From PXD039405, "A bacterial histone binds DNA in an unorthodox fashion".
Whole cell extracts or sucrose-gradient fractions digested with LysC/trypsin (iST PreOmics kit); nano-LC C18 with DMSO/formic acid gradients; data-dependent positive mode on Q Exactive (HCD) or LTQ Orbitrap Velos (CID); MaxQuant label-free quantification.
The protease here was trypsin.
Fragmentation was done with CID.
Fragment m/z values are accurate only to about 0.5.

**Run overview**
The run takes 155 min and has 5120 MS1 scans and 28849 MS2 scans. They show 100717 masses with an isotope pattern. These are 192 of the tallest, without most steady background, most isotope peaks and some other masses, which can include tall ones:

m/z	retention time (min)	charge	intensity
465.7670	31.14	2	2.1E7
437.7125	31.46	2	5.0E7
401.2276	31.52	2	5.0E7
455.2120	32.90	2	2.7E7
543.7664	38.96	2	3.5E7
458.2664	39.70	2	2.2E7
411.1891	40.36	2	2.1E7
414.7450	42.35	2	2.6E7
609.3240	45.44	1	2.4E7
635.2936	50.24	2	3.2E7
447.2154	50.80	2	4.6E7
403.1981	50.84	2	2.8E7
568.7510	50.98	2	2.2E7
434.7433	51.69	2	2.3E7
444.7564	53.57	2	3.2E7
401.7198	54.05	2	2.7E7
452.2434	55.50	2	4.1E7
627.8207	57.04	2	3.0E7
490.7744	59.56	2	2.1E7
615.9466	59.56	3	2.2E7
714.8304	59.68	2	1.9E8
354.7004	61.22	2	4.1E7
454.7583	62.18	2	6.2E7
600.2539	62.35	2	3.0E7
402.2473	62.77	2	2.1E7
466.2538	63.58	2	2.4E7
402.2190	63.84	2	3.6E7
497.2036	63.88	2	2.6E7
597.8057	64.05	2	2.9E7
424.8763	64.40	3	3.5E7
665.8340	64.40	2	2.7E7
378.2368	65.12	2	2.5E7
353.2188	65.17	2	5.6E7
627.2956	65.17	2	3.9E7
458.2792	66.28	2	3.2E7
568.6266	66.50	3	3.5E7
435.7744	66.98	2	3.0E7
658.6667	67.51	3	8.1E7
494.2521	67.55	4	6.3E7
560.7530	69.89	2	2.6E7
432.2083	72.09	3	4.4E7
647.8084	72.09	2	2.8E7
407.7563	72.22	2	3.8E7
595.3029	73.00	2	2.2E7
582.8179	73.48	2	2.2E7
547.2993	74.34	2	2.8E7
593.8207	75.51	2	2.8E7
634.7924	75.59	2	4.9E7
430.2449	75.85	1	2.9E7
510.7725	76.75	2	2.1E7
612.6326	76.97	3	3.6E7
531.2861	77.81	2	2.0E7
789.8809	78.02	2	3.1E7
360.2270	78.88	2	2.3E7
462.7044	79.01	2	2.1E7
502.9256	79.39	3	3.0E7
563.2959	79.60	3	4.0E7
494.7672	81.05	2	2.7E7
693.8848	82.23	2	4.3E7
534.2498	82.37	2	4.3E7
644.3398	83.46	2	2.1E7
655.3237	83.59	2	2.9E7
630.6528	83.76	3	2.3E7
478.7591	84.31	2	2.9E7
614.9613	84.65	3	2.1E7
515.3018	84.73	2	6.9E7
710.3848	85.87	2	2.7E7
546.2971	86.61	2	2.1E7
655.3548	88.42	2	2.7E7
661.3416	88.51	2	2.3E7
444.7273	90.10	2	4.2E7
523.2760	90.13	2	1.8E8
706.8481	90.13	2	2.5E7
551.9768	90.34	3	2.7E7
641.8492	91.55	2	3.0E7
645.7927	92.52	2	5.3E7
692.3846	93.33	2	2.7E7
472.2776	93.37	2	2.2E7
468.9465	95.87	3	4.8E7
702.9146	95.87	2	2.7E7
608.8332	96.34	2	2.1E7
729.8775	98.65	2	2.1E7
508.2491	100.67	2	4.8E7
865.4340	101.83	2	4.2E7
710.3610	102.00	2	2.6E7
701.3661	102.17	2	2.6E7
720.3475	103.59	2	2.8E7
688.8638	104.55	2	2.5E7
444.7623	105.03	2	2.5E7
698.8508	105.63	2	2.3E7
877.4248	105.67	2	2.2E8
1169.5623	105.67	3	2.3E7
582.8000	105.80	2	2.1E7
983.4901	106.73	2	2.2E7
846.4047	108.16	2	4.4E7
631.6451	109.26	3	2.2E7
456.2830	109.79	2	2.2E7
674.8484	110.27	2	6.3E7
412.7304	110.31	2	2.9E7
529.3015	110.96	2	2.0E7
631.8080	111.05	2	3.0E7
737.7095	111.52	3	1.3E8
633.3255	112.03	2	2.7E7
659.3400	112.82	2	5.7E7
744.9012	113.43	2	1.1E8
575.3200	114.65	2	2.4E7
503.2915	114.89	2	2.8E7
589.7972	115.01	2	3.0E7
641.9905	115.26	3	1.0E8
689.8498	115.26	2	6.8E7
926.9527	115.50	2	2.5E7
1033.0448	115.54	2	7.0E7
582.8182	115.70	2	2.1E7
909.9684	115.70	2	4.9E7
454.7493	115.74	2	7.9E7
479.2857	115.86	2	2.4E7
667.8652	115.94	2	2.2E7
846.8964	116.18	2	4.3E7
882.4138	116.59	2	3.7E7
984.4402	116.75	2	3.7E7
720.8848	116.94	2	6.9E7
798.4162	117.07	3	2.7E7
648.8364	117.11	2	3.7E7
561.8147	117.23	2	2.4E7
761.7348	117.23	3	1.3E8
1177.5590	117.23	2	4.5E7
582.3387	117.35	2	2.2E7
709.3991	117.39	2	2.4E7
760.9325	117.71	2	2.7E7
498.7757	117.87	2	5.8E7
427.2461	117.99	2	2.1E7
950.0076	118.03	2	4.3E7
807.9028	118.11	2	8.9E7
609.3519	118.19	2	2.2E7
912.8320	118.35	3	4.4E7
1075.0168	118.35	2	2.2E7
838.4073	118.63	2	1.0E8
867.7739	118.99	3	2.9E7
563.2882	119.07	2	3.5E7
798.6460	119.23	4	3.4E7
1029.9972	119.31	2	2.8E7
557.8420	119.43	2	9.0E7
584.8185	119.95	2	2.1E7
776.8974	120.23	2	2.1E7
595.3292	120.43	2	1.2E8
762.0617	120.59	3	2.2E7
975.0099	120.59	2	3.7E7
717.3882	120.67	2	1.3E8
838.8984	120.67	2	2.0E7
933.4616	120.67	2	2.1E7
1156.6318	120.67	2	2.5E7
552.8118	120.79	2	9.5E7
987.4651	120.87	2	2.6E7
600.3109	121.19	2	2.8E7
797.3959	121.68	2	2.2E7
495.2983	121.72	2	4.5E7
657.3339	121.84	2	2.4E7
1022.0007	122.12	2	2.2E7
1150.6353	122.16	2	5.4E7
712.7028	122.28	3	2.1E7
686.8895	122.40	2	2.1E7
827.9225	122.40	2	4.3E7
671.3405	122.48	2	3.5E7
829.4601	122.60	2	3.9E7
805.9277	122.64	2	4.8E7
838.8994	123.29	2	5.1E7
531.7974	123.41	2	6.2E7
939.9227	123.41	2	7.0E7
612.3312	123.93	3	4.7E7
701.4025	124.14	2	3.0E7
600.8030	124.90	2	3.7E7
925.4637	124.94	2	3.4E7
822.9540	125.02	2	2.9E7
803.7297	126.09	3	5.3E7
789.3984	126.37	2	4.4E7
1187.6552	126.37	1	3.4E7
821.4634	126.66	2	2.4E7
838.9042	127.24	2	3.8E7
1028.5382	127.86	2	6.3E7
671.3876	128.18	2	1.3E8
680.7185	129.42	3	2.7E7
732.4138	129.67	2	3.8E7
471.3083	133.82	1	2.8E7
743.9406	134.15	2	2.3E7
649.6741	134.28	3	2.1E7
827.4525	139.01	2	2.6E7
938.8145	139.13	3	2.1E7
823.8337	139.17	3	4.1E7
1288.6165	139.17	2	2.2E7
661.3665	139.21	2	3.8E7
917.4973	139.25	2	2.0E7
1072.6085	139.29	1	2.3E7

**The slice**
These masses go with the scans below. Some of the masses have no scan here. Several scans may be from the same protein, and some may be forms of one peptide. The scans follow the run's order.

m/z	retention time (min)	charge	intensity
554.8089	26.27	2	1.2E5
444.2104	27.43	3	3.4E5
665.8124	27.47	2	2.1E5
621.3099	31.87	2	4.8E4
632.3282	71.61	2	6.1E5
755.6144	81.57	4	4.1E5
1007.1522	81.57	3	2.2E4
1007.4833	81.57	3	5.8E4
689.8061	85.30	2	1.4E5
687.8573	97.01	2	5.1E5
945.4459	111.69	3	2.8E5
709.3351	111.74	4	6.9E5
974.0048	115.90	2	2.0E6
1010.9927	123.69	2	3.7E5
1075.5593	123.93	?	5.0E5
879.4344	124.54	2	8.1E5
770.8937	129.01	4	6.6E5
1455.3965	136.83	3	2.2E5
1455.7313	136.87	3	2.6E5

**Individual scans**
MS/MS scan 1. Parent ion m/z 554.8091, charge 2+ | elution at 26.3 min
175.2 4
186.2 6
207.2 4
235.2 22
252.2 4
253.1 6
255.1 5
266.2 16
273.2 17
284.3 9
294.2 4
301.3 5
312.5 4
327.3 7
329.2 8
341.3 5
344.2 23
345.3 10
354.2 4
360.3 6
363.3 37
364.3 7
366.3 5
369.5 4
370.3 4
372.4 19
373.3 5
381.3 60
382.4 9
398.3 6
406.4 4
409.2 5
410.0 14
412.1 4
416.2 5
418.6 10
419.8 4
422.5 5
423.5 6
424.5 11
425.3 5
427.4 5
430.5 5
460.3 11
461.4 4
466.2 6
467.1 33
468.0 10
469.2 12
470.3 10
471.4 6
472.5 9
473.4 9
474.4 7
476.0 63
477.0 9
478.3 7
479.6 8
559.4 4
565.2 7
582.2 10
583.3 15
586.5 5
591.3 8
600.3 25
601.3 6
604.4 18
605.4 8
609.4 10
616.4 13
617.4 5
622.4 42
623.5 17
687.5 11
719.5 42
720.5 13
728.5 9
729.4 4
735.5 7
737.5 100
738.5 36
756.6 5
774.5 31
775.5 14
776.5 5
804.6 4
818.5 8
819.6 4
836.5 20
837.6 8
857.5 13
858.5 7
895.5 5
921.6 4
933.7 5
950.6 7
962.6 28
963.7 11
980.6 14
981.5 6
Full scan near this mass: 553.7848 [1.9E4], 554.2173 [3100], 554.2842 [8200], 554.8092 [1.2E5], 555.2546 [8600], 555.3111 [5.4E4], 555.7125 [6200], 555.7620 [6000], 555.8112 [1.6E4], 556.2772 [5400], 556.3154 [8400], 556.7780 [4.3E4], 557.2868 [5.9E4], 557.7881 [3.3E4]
Candidate peptides:
#1 ASNVDLKPHK - 99%
Annotation: 255.1 (b3-H2O), 266.2 (y2-H2O), 273.2 (b3), 284.3 (y2), 344.2 (a4), 354.2 (b4-H2O), 363.3 (y3-H2O), 372.4 (b4), 373.3 (b4 isotope), 381.3 (y3), 382.4 (y3 isotope), 469.2 (b5-H2O), 476.0 (y8++), 583.3 (b6-NH3), 600.3 (b6), 601.3 (b6 isotope), 622.4 (y5), 623.5 (y5 isotope), 728.5 (b7), 729.4 (b7 isotope), 737.5 (y6), 738.5 (y6 isotope), 818.5 (y7-H2O), 819.6 (y7-H2O isotope), 836.5 (y7), 837.6 (y7 isotope), 950.6 (y8), 962.6 (b9), 963.7 (b9 isotope)

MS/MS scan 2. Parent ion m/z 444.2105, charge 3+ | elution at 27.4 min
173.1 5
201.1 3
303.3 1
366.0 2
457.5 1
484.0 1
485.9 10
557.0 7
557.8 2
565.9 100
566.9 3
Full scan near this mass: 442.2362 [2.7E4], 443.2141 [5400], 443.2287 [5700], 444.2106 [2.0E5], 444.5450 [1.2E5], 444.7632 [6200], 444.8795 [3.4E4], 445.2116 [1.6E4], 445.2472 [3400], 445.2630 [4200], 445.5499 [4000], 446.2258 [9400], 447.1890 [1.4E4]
Candidate peptides:
#1 TVC[+57.0215]GTGSVHEQR - 90%
Annotation: 173.1 (a2), 201.1 (b2), 485.9 (y9++), 565.9 (y10++)

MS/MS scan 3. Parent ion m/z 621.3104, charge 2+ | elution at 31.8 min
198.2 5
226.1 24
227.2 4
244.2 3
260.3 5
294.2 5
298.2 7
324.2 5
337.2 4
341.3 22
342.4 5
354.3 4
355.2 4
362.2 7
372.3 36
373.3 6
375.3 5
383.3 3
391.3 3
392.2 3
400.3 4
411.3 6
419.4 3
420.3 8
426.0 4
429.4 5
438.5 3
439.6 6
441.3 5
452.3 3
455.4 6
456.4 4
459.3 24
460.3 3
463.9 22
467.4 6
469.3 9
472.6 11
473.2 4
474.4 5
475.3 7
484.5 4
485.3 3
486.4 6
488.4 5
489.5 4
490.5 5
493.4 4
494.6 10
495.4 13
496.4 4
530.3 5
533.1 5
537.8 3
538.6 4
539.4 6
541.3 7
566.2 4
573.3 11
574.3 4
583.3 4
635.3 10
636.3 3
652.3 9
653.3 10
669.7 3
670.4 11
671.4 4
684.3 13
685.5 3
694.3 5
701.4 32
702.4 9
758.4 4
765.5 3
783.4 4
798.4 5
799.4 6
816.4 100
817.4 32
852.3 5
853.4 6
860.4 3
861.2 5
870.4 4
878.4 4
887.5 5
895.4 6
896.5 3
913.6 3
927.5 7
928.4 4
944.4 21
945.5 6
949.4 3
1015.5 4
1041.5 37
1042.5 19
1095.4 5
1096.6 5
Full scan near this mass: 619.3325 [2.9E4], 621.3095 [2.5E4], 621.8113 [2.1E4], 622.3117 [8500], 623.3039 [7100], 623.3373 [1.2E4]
Candidate peptides:
#1 SLPQDQNSPQK - 99%
Annotation: 298.2 (b3), 355.2 (y3-NH3), 372.3 (y3), 373.3 (y3 isotope), 459.3 (y4), 460.3 (y4 isotope), 463.9 (y8-H2O++), 541.3 (b5), 573.3 (y5), 574.3 (y5 isotope), 652.3 (b6-NH3), 684.3 (y6-NH3), 685.5 (y6-NH3 isotope), 701.4 (y6), 702.4 (y6 isotope), 783.4 (b7), 798.4 (y7-H2O), 799.4 (y7-NH3), 816.4 (y7), 817.4 (y7 isotope), 853.4 (b8-NH3), 870.4 (b8), 944.4 (y8), 945.5 (y8 isotope), 949.4 (b9-H2O), 1041.5 (y9), 1042.5 (y9 isotope)

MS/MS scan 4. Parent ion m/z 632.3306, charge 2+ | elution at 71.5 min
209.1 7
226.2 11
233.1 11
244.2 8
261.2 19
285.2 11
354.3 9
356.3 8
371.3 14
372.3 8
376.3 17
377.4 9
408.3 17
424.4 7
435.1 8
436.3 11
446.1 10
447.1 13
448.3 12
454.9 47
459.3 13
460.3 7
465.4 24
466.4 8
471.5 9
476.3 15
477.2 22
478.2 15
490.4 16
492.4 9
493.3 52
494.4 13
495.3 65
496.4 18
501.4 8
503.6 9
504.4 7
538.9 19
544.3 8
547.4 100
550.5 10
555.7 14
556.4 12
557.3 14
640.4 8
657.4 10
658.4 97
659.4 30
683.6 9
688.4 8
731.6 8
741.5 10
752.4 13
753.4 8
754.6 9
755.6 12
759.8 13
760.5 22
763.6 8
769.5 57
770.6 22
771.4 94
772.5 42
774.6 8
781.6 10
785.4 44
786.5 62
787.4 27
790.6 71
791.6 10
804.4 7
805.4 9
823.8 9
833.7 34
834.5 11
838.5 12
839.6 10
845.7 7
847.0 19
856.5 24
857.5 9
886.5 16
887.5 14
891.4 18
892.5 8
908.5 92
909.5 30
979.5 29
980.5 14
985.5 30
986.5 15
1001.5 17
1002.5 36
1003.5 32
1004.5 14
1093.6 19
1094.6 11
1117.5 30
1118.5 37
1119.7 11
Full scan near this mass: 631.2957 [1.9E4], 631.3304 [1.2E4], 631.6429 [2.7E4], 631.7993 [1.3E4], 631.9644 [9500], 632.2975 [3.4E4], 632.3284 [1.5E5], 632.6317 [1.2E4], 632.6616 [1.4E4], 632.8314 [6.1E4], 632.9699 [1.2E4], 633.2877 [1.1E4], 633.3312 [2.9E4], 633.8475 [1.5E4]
Candidate peptides:
#1 GLNAHLYSFNK - 99%
Annotation: 244.2 (y2-NH3), 261.2 (y2), 285.2 (b3), 356.3 (b4), 408.3 (y3), 454.9 (y7++), 476.3 (b5-NH3), 477.2 (y4-H2O), 490.4 (y8++), 493.3 (b5), 494.4 (b5 isotope), 495.3 (y4), 496.4 (y4 isotope), 547.4 (y9++), 640.4 (y5-H2O), 658.4 (y5), 659.4 (y5 isotope), 769.5 (b7), 770.6 (b7 isotope), 771.4 (y6), 772.5 (y6 isotope), 838.5 (b8-H2O), 856.5 (b8), 857.5 (b8 isotope), 908.5 (y7), 909.5 (y7 isotope), 979.5 (y8), 980.5 (y8 isotope), 985.5 (b9-H2O), 1093.6 (y9), 1094.6 (y9 isotope), 1117.5 (b10)

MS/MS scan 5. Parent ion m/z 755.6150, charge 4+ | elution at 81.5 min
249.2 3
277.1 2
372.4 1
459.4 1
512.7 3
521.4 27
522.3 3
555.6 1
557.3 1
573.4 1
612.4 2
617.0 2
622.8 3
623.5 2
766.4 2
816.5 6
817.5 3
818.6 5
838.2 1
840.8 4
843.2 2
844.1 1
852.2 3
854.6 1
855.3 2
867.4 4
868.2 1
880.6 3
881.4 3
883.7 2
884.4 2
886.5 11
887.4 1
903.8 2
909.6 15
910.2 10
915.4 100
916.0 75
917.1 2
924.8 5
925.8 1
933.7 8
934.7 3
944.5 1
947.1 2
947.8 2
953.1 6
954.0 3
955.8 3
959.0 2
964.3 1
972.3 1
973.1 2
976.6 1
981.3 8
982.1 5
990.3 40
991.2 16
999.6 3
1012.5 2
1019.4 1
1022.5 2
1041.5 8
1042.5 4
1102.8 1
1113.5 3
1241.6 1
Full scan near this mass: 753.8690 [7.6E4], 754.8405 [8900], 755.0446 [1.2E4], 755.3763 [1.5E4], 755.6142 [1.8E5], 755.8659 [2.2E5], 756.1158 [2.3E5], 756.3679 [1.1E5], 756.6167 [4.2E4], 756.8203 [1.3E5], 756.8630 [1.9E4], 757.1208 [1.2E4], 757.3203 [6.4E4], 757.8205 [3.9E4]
Candidate peptides:
#1 YLSGFGNHFSTEARPNSLPQDQNSPQK - 99%
Annotation: 249.2 (a2), 521.4 (y9++), 816.5 (y7), 817.5 (y7 isotope), 886.5 (y24+++), 909.6 (y25-NH3+++ or y25-H2O+++), 910.2 (b25-NH3+++ or b25-H2O+++), 915.4 (y25+++), 916.0 (b25+++), 933.7 (b17++), 955.8 (y17++), 990.3 (b18++), 1041.5 (y9), 1042.5 (y9 isotope)

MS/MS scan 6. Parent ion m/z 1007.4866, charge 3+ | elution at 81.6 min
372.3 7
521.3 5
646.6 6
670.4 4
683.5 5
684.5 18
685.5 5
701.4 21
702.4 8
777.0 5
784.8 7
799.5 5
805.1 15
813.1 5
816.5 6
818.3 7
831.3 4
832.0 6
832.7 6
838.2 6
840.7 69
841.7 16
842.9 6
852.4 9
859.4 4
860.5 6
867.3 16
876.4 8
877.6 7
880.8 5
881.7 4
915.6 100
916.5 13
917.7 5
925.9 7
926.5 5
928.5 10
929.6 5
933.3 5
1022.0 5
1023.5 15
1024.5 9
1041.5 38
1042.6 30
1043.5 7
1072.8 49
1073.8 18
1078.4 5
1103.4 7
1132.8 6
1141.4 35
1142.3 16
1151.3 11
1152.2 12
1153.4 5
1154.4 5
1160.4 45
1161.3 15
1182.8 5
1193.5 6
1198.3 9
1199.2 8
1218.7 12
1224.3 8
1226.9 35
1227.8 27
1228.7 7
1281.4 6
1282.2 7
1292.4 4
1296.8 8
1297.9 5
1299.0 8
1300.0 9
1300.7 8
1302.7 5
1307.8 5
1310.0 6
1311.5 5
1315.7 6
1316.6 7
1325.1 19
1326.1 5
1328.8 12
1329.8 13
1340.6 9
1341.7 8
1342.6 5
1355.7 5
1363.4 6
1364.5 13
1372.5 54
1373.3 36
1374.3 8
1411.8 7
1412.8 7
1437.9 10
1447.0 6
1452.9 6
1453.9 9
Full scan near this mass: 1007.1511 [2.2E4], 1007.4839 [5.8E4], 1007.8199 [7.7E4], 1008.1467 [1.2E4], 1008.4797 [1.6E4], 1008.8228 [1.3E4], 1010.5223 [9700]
Candidate peptides:
#1 YLSGFGNHFSTEARPNSLPQDQNSPQK selected as M+1 - 45%
#2 YLSGFGNHFSTEARPN[+0.9840]SLPQDQNSPQK - 30%
#3 YLSGFGN[+0.9840]HFSTEARPNSLPQDQNSPQK - 10%
Annotation under the best match: 372.3 (y3), 684.5 (y6-NH3), 685.5 (y6-NH3 isotope), 701.4 (y6), 702.4 (y6 isotope), 805.1 (y14++), 816.5 (y7), 840.7 (y15++), 859.4 (b8-NH3), 867.3 (y23+++), 876.4 (b8), 915.6 (y25+++), 926.5 (y8-H2O), 1023.5 (b9), 1024.5 (b9 isotope), 1041.5 (y9), 1042.6 (y9 isotope), 1072.8 (y19++), 1141.4 (y20++), 1151.3 (b21-H2O++), 1160.4 (b21++), 1193.5 (b11-H2O), 1198.3 (y21++), 1224.3 (b22++), 1226.9 (y22++), 1281.4 (b23++), 1300.0 (y23++), 1328.8 (y24++), 1340.6 (b12), 1341.7 (b12 isotope), 1355.7 (y12), 1364.5 (b25-H2O++ or b25-NH3++), 1372.5 (y25++), 1411.8 (b13), 1412.8 (b13 isotope)

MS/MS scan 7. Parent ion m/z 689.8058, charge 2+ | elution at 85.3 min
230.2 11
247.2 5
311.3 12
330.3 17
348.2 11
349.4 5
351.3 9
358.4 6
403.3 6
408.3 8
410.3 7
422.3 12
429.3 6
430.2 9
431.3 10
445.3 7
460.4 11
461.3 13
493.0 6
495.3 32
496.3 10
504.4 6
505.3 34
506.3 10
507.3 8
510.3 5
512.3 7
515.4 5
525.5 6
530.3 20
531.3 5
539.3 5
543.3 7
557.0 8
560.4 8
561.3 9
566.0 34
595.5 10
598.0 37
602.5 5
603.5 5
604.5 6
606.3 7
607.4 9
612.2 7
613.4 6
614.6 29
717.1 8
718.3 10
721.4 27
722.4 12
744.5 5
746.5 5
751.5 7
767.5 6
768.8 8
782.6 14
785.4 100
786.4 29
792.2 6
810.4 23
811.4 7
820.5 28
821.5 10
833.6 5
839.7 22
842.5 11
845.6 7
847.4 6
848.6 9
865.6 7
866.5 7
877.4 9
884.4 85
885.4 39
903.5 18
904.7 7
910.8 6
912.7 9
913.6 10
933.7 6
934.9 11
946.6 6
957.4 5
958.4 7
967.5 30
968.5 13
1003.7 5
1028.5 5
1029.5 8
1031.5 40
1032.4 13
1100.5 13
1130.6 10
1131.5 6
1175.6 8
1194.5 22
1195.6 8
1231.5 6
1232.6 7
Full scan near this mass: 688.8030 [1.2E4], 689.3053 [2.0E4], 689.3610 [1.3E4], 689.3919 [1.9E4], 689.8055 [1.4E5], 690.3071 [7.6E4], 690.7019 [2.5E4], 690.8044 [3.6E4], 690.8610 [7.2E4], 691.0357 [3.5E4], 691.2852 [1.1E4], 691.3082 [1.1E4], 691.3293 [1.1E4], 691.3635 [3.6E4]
Candidate peptides:
#1 SPYM[+15.9949]VTDFAM[+15.9949]GK - 99%
Annotation: 330.3 (b3-H2O), 348.2 (b3), 422.3 (y4), 495.3 (b4), 496.3 (b4 isotope), 598.0 (y10++), 785.4 (y7), 786.4 (y7 isotope), 810.4 (b7), 811.4 (b7 isotope), 866.5 (y8-H2O), 884.4 (y8), 885.4 (y8 isotope), 957.4 (b8), 1028.5 (b9), 1031.5 (y9), 1032.4 (y9 isotope), 1175.6 (b10), 1194.5 (y10), 1195.6 (y10 isotope), 1232.6 (b11)

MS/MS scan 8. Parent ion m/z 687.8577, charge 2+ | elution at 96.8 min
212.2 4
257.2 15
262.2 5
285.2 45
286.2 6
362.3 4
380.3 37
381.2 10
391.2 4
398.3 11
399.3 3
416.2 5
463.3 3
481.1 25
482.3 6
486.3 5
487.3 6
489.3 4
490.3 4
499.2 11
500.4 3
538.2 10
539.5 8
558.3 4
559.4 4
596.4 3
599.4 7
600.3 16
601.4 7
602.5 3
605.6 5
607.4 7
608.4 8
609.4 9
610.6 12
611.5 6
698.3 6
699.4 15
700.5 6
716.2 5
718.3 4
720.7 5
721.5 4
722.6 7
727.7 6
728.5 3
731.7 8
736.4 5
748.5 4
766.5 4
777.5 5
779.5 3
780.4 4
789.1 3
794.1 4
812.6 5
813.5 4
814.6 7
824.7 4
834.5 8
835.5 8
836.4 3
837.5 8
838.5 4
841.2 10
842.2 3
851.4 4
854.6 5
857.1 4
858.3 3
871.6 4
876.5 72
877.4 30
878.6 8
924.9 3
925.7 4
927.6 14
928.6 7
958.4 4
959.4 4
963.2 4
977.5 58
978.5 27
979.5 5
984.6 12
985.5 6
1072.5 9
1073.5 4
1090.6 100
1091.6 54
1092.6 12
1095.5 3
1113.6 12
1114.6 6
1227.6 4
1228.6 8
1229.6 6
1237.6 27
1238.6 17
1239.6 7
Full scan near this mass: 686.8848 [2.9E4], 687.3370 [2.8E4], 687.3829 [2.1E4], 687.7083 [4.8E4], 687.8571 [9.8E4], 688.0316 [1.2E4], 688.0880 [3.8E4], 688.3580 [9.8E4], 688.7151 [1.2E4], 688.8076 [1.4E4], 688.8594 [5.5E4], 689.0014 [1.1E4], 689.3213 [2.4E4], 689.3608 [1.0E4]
Candidate peptides:
#1 HFLTPVAAFEDK - 99%
Annotation: 257.2 (a2), 262.2 (y2), 285.2 (b2), 380.3 (b3-H2O), 381.2 (b3-H2O isotope), 391.2 (y3), 398.3 (b3), 399.3 (b3 isotope), 499.2 (b4), 500.4 (b4 isotope), 538.2 (y4), 596.4 (b5), 609.4 (y5), 610.6 (y11-H2O++), 748.5 (b7-H2O), 766.5 (b7), 779.5 (y7), 837.5 (b8), 838.5 (b8 isotope), 876.5 (y8), 877.4 (y8 isotope), 959.4 (y9-H2O), 977.5 (y9), 978.5 (y9 isotope), 984.6 (b9), 985.5 (b9 isotope), 1072.5 (y10-H2O), 1090.6 (y10), 1091.6 (y10 isotope), 1095.5 (b10-H2O), 1113.6 (b10), 1114.6 (b10 isotope), 1228.6 (b11), 1229.6 (b11 isotope), 1237.6 (y11), 1238.6 (y11 isotope)

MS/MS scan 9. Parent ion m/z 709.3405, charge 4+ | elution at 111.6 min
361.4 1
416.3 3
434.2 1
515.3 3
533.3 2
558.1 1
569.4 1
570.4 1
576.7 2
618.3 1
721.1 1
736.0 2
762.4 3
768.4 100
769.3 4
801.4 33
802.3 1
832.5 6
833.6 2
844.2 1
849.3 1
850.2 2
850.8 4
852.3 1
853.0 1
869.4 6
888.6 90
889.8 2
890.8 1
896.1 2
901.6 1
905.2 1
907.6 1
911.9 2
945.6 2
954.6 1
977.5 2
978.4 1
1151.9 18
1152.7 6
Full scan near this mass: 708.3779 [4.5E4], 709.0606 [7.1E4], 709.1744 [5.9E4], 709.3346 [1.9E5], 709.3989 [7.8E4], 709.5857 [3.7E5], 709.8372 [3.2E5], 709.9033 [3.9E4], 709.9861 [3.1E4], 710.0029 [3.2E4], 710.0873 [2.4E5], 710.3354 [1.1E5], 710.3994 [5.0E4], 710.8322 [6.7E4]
Candidate peptides:
#1 TAGGFVPGGGSLHNFYSAHGPDVDAFEK - 90%
Annotation: 416.3 (b5-H2O), 515.3 (b6-H2O), 533.3 (b6), 768.4 (y22+++), 801.4 (b10), 802.3 (b10 isotope), 869.4 (y25+++), 888.6 (b11), 911.9 (y27+++), 977.5 (y9), 978.4 (y9 isotope), 1151.9 (y22++)

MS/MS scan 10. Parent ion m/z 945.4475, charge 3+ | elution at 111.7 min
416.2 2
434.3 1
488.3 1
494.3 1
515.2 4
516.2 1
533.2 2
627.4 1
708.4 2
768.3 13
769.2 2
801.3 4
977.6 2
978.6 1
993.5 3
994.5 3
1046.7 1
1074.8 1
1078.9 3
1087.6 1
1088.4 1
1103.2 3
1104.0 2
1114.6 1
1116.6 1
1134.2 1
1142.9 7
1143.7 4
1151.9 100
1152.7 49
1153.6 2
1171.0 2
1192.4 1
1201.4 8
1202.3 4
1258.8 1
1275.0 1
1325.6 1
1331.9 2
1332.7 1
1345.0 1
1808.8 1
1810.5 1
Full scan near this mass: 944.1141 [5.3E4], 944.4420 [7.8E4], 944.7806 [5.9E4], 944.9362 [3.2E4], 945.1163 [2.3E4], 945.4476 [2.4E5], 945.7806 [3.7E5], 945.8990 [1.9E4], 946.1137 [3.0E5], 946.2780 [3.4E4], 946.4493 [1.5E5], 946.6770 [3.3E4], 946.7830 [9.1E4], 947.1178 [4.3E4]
The same neutral mass as scan 9, at another charge and at about the same time. Shared peaks include scan 9's b6, b10, y22++ and y22+++.
Candidate peptides:
#1 TAGGFVPGGGSLHNFYSAHGPDVDAFEK - 90%
Annotation: 416.2 (b5-H2O), 515.2 (b6-H2O), 516.2 (b6-H2O isotope), 533.2 (b6), 768.3 (y22+++), 801.3 (b10), 1103.2 (y21++), 1151.9 (y22++), 1201.4 (y23++)

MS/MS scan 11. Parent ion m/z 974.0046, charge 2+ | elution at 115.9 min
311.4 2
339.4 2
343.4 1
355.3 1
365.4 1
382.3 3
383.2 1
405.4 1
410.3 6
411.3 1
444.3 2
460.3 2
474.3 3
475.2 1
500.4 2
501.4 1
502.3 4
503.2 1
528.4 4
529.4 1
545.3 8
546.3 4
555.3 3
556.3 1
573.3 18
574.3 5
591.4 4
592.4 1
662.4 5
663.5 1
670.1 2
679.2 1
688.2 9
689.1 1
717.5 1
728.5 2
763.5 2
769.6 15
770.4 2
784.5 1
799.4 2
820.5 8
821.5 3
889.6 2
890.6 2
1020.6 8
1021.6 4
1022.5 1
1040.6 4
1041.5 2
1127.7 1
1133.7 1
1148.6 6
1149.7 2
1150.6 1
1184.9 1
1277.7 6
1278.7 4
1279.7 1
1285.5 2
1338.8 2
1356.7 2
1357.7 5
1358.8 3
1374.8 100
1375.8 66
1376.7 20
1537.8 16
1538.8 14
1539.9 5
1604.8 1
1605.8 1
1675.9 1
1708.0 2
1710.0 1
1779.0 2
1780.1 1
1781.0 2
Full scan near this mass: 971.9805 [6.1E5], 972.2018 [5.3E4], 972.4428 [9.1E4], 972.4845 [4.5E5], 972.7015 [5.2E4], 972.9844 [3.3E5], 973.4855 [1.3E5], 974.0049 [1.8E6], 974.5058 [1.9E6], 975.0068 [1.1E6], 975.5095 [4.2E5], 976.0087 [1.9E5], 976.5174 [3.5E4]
Candidate peptides:
#1 APAGLYPEQLSGTAFTAPR - 99%
Annotation: 382.3 (a5), 410.3 (b5), 411.3 (b5 isotope), 444.3 (y4), 545.3 (a6), 555.3 (b6-H2O), 573.3 (b6), 591.4 (y5), 592.4 (y5 isotope), 662.4 (y6), 663.5 (y6 isotope), 688.2 (y13++), 763.5 (y7), 769.6 (y14++), 799.4 (b8), 820.5 (y8), 821.5 (y8 isotope), 1020.6 (y10), 1021.6 (y10 isotope), 1040.6 (b10), 1041.5 (b10 isotope), 1148.6 (y11), 1149.7 (y11 isotope), 1277.7 (y12), 1278.7 (y12 isotope), 1357.7 (y13-NH3), 1358.8 (y13-NH3 isotope), 1374.8 (y13), 1375.8 (y13 isotope), 1537.8 (y14), 1538.8 (y14 isotope), 1675.9 (b17)

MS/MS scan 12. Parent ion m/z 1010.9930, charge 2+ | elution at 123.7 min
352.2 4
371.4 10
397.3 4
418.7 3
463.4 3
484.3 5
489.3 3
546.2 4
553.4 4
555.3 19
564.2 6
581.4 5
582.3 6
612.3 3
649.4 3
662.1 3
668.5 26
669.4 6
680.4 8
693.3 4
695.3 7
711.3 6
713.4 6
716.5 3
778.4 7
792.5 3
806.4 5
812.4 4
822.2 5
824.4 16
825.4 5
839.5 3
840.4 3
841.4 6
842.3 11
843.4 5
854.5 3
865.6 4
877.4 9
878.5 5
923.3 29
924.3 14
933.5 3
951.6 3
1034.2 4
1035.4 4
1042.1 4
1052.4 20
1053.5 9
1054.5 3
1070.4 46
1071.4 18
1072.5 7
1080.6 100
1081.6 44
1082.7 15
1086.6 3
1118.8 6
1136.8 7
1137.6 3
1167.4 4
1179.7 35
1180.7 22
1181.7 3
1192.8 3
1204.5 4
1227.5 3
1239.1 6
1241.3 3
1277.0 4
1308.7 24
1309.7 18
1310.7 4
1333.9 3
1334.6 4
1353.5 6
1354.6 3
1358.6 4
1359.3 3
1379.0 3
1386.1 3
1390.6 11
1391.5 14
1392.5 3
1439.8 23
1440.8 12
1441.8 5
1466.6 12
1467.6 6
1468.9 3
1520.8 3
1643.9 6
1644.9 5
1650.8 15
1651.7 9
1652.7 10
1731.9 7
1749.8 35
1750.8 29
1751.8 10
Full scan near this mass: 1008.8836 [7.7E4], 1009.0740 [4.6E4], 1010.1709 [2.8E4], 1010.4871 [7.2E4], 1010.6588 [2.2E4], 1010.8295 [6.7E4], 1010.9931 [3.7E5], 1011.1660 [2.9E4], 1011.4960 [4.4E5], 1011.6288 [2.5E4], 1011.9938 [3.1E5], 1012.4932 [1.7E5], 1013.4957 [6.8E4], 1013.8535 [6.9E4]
Candidate peptides:
#1 TEM[+15.9949]GFMEVEPGEIALVPR - 99%
Annotation: 371.4 (y3), 484.3 (y4), 555.3 (y5), 564.2 (b5-H2O), 582.3 (b5), 668.5 (y6), 669.4 (y6 isotope), 695.3 (b6-H2O), 713.4 (b6), 824.4 (b7-H2O), 825.4 (b7-H2O isotope), 842.3 (b7), 843.4 (b7 isotope), 854.5 (y8), 923.3 (b8-H2O), 924.3 (b8-H2O isotope), 933.5 (y9-H2O), 1052.4 (b9-H2O), 1053.5 (b9-H2O isotope), 1070.4 (b9), 1071.4 (b9 isotope), 1080.6 (y10), 1081.6 (y10 isotope), 1167.4 (b10), 1179.7 (y11), 1180.7 (y11 isotope), 1308.7 (y12), 1309.7 (y12 isotope), 1353.5 (b12), 1354.6 (b12 isotope), 1439.8 (y13), 1440.8 (y13 isotope), 1466.6 (b13), 1467.6 (b13 isotope), 1643.9 (y15), 1644.9 (y15 isotope), 1650.8 (b15), 1651.7 (b15 isotope), 1731.9 (b16-H2O), 1749.8 (b16), 1750.8 (b16 isotope)

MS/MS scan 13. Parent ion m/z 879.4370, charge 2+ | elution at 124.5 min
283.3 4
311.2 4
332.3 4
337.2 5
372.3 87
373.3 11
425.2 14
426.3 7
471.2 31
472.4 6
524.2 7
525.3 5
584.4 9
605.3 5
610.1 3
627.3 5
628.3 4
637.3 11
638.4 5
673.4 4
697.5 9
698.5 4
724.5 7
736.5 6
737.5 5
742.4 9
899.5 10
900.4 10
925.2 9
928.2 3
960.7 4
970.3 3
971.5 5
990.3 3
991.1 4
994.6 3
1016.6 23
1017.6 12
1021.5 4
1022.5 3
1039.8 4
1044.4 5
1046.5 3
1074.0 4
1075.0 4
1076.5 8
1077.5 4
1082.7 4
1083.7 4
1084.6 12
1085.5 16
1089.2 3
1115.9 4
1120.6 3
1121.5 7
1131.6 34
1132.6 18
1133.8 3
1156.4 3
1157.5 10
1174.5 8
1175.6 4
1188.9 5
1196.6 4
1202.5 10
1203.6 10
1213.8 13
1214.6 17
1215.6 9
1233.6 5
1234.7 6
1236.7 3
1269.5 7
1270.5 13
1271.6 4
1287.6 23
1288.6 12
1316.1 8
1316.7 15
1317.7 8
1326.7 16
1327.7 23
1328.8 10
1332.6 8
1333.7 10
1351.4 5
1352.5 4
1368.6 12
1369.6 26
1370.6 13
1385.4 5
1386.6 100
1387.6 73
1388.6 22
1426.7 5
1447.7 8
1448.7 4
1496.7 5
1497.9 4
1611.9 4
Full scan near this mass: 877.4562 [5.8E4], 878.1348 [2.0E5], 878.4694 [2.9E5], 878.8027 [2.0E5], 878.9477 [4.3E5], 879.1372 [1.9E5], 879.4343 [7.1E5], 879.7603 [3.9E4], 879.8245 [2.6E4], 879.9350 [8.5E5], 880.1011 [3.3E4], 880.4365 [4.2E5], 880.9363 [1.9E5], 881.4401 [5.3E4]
Candidate peptides:
#1 YFMNADGDFLLVPQK - 99%
Annotation: 283.3 (a2), 311.2 (b2), 372.3 (y3), 373.3 (y3 isotope), 471.2 (y4), 472.4 (y4 isotope), 584.4 (y5), 627.3 (b5), 697.5 (y6), 698.5 (y6 isotope), 742.4 (b6), 1016.6 (y9), 1017.6 (y9 isotope), 1044.4 (b9-NH3), 1131.6 (y10), 1132.6 (y10 isotope), 1156.4 (b10-H2O), 1157.5 (b10-NH3), 1174.5 (b10), 1175.6 (b10 isotope), 1202.5 (y11), 1269.5 (b11-H2O), 1270.5 (b11-NH3), 1271.6 (b11-NH3 isotope), 1287.6 (b11), 1288.6 (b11 isotope), 1316.7 (y12), 1317.7 (y12 isotope), 1368.6 (b12-H2O), 1369.6 (b12-NH3), 1370.6 (b12-NH3 isotope), 1386.6 (b12), 1387.6 (b12 isotope), 1447.7 (y13), 1448.7 (y13 isotope), 1611.9 (b14)

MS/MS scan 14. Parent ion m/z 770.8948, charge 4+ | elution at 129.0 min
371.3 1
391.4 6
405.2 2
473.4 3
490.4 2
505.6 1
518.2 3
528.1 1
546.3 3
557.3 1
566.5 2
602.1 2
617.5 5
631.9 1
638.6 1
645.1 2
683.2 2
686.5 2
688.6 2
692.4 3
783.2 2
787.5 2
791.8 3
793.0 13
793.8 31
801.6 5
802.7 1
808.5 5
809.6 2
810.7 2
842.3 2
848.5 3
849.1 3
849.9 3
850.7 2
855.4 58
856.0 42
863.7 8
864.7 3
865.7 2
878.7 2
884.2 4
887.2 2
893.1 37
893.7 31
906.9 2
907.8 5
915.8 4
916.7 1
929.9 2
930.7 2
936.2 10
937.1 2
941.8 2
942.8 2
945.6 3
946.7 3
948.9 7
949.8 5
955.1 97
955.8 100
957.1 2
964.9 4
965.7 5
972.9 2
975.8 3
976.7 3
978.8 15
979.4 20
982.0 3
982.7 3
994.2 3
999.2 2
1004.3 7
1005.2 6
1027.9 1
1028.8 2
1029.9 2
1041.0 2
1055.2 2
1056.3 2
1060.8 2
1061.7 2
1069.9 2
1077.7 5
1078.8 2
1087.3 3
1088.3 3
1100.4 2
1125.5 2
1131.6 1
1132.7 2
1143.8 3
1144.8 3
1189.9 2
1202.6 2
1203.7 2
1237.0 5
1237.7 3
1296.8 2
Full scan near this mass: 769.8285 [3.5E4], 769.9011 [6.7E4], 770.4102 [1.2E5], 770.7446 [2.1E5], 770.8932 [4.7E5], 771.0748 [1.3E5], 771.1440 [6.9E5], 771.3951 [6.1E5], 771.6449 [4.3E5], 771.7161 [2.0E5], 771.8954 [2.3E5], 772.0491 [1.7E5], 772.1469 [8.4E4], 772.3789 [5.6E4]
Candidate peptides:
#1 FAGELWGAEIGHSPLDVVAWHGNFVPFK - 99%
Annotation: 391.4 (y3), 405.2 (b4), 490.4 (y4), 518.2 (b5), 793.0 (y22+++), 808.5 (y7), 809.6 (y7 isotope), 855.4 (y23+++), 893.1 (y24+++), 936.2 (y25+++), 945.6 (y8), 955.1 (y26+++), 978.8 (y27+++ or b27+++), 1004.3 (y18++)

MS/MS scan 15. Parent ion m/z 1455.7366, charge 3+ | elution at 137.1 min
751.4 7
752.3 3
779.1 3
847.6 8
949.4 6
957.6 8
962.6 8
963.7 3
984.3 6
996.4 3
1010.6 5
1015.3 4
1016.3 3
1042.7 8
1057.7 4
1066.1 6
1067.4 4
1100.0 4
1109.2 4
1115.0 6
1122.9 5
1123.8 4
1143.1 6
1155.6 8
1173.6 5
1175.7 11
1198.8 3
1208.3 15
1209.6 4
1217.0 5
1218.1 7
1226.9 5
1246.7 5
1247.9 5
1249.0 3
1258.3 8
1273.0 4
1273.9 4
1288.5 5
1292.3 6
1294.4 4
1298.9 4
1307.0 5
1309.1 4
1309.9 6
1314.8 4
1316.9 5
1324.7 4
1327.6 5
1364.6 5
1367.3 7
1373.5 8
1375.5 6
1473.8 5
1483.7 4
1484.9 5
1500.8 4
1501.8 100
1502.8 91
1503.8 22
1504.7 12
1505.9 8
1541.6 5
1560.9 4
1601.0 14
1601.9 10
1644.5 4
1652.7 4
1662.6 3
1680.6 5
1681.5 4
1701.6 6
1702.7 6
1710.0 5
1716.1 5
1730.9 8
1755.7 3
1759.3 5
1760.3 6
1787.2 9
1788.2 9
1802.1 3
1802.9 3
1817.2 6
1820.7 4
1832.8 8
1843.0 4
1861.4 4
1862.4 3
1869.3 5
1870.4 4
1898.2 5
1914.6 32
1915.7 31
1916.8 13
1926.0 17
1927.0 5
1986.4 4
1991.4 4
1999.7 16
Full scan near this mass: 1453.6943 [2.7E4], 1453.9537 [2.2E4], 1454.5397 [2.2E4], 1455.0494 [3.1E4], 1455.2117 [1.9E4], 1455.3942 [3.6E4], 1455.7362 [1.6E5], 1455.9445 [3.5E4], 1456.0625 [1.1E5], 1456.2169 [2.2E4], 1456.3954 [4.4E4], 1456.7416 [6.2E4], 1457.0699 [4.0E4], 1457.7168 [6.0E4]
Candidate peptides:
#1 FNTINTVSYDHPDPSIFTVLTSPSEVPGTANVDFAIFPPR selected as M+2 - 80%
Annotation: 847.6 (y7), 962.6 (y8), 963.7 (y8 isotope), 1155.6 (b10), 1175.7 (y10), 1208.3 (y23++), 1246.7 (y11), 1373.5 (b25-H2O++ or y26-NH3++), 1501.8 (y14), 1502.8 (y14 isotope), 1601.0 (y15), 1601.9 (y15 isotope), 1662.6 (y31++), 1787.2 (y33++), 1802.1 (b16), 1802.9 (b16 isotope)

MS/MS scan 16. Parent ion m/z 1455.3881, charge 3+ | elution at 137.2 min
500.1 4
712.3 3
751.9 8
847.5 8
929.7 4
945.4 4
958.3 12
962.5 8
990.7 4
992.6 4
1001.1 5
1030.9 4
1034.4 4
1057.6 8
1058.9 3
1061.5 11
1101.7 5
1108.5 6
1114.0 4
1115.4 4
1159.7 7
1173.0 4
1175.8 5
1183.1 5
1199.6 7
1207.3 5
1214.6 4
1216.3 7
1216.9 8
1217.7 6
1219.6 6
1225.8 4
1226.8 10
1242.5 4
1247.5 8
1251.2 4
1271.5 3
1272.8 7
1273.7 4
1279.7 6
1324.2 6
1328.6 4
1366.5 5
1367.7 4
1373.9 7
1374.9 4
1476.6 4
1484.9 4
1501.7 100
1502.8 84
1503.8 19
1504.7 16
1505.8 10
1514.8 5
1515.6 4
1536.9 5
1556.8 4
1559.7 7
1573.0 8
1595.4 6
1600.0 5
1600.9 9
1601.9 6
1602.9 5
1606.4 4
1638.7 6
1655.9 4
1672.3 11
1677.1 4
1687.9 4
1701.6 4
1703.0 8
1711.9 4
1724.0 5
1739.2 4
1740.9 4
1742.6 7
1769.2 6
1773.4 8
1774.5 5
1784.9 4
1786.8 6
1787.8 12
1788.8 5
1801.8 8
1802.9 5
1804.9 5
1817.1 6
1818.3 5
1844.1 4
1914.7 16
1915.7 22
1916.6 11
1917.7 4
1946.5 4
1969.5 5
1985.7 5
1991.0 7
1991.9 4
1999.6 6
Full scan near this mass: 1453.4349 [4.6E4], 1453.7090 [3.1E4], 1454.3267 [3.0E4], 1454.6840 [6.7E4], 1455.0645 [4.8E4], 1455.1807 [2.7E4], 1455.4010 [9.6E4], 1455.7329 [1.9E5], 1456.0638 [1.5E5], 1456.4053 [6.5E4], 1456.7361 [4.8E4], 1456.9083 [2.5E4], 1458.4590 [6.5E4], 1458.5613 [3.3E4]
Candidate peptides:
#1 FNTINTVSYDHPDPSIFTVLTSPSEVPGTAN[+0.9840]VDFAIFPPR - 55%
Annotation: 751.9 (y14++), 847.5 (y7), 958.3 (y18++), 962.5 (y8), 1061.5 (y9), 1247.5 (y11), 1536.9 (y29++), 1787.8 (y33++), 1801.8 (b16), 1802.9 (b16 isotope), 1914.7 (y18)

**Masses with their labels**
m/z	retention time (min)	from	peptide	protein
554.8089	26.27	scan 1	ASNVDLKPHK	hmgA
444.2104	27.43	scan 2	TVC[+57.0215]GTGSVHEQR	hmgA
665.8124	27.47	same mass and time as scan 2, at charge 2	TVC[+57.0215]GTGSVHEQR	hmgA
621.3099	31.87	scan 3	SLPQDQNSPQK	hmgA
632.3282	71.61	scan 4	GLNAHLYSFNK	hmgA
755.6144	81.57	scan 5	YLSGFGNHFSTEARPNSLPQDQNSPQK	hmgA
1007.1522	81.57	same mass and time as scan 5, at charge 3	YLSGFGNHFSTEARPNSLPQDQNSPQK	hmgA
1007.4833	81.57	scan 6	YLSGFGNHFSTEARPNSLPQDQNSPQK selected as M+1 (modification uncertain)	hmgA
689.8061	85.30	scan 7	SPYM[+15.9949]VTDFAM[+15.9949]GK	hmgA
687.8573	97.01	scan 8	HFLTPVAAFEDK	hmgA
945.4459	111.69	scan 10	TAGGFVPGGGSLHNFYSAHGPDVDAFEK	hmgA
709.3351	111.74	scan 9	TAGGFVPGGGSLHNFYSAHGPDVDAFEK	hmgA
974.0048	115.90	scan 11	APAGLYPEQLSGTAFTAPR	hmgA
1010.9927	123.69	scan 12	TEM[+15.9949]GFMEVEPGEIALVPR	hmgA
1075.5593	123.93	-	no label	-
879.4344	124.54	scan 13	YFMNADGDFLLVPQK	hmgA
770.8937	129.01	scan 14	FAGELWGAEIGHSPLDVVAWHGNFVPFK	hmgA
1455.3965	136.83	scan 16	FNTINTVSYDHPDPSIFTVLTSPSEVPGTAN[+0.9840]VDFAIFPPR (uncertain)	hmgA, if the peptide is right
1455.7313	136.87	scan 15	FNTINTVSYDHPDPSIFTVLTSPSEVPGTANVDFAIFPPR selected as M+2 (uncertain)	hmgA, if the peptide is right

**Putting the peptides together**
- Scans 1, 2, 3, 4, 5, 6, 7, 8, 9, 10, 11, 12, 13 and 14: 12 peptides of Homogentisate 1,2-dioxygenase (hmgA, Q6MIH3). These scans cover residues 17-62, 124-146, 152-166, 173-190, 235-246, 256-283, 361-398 and 411-422 of its 441 residues. Scans 15 and 16 may belong here too.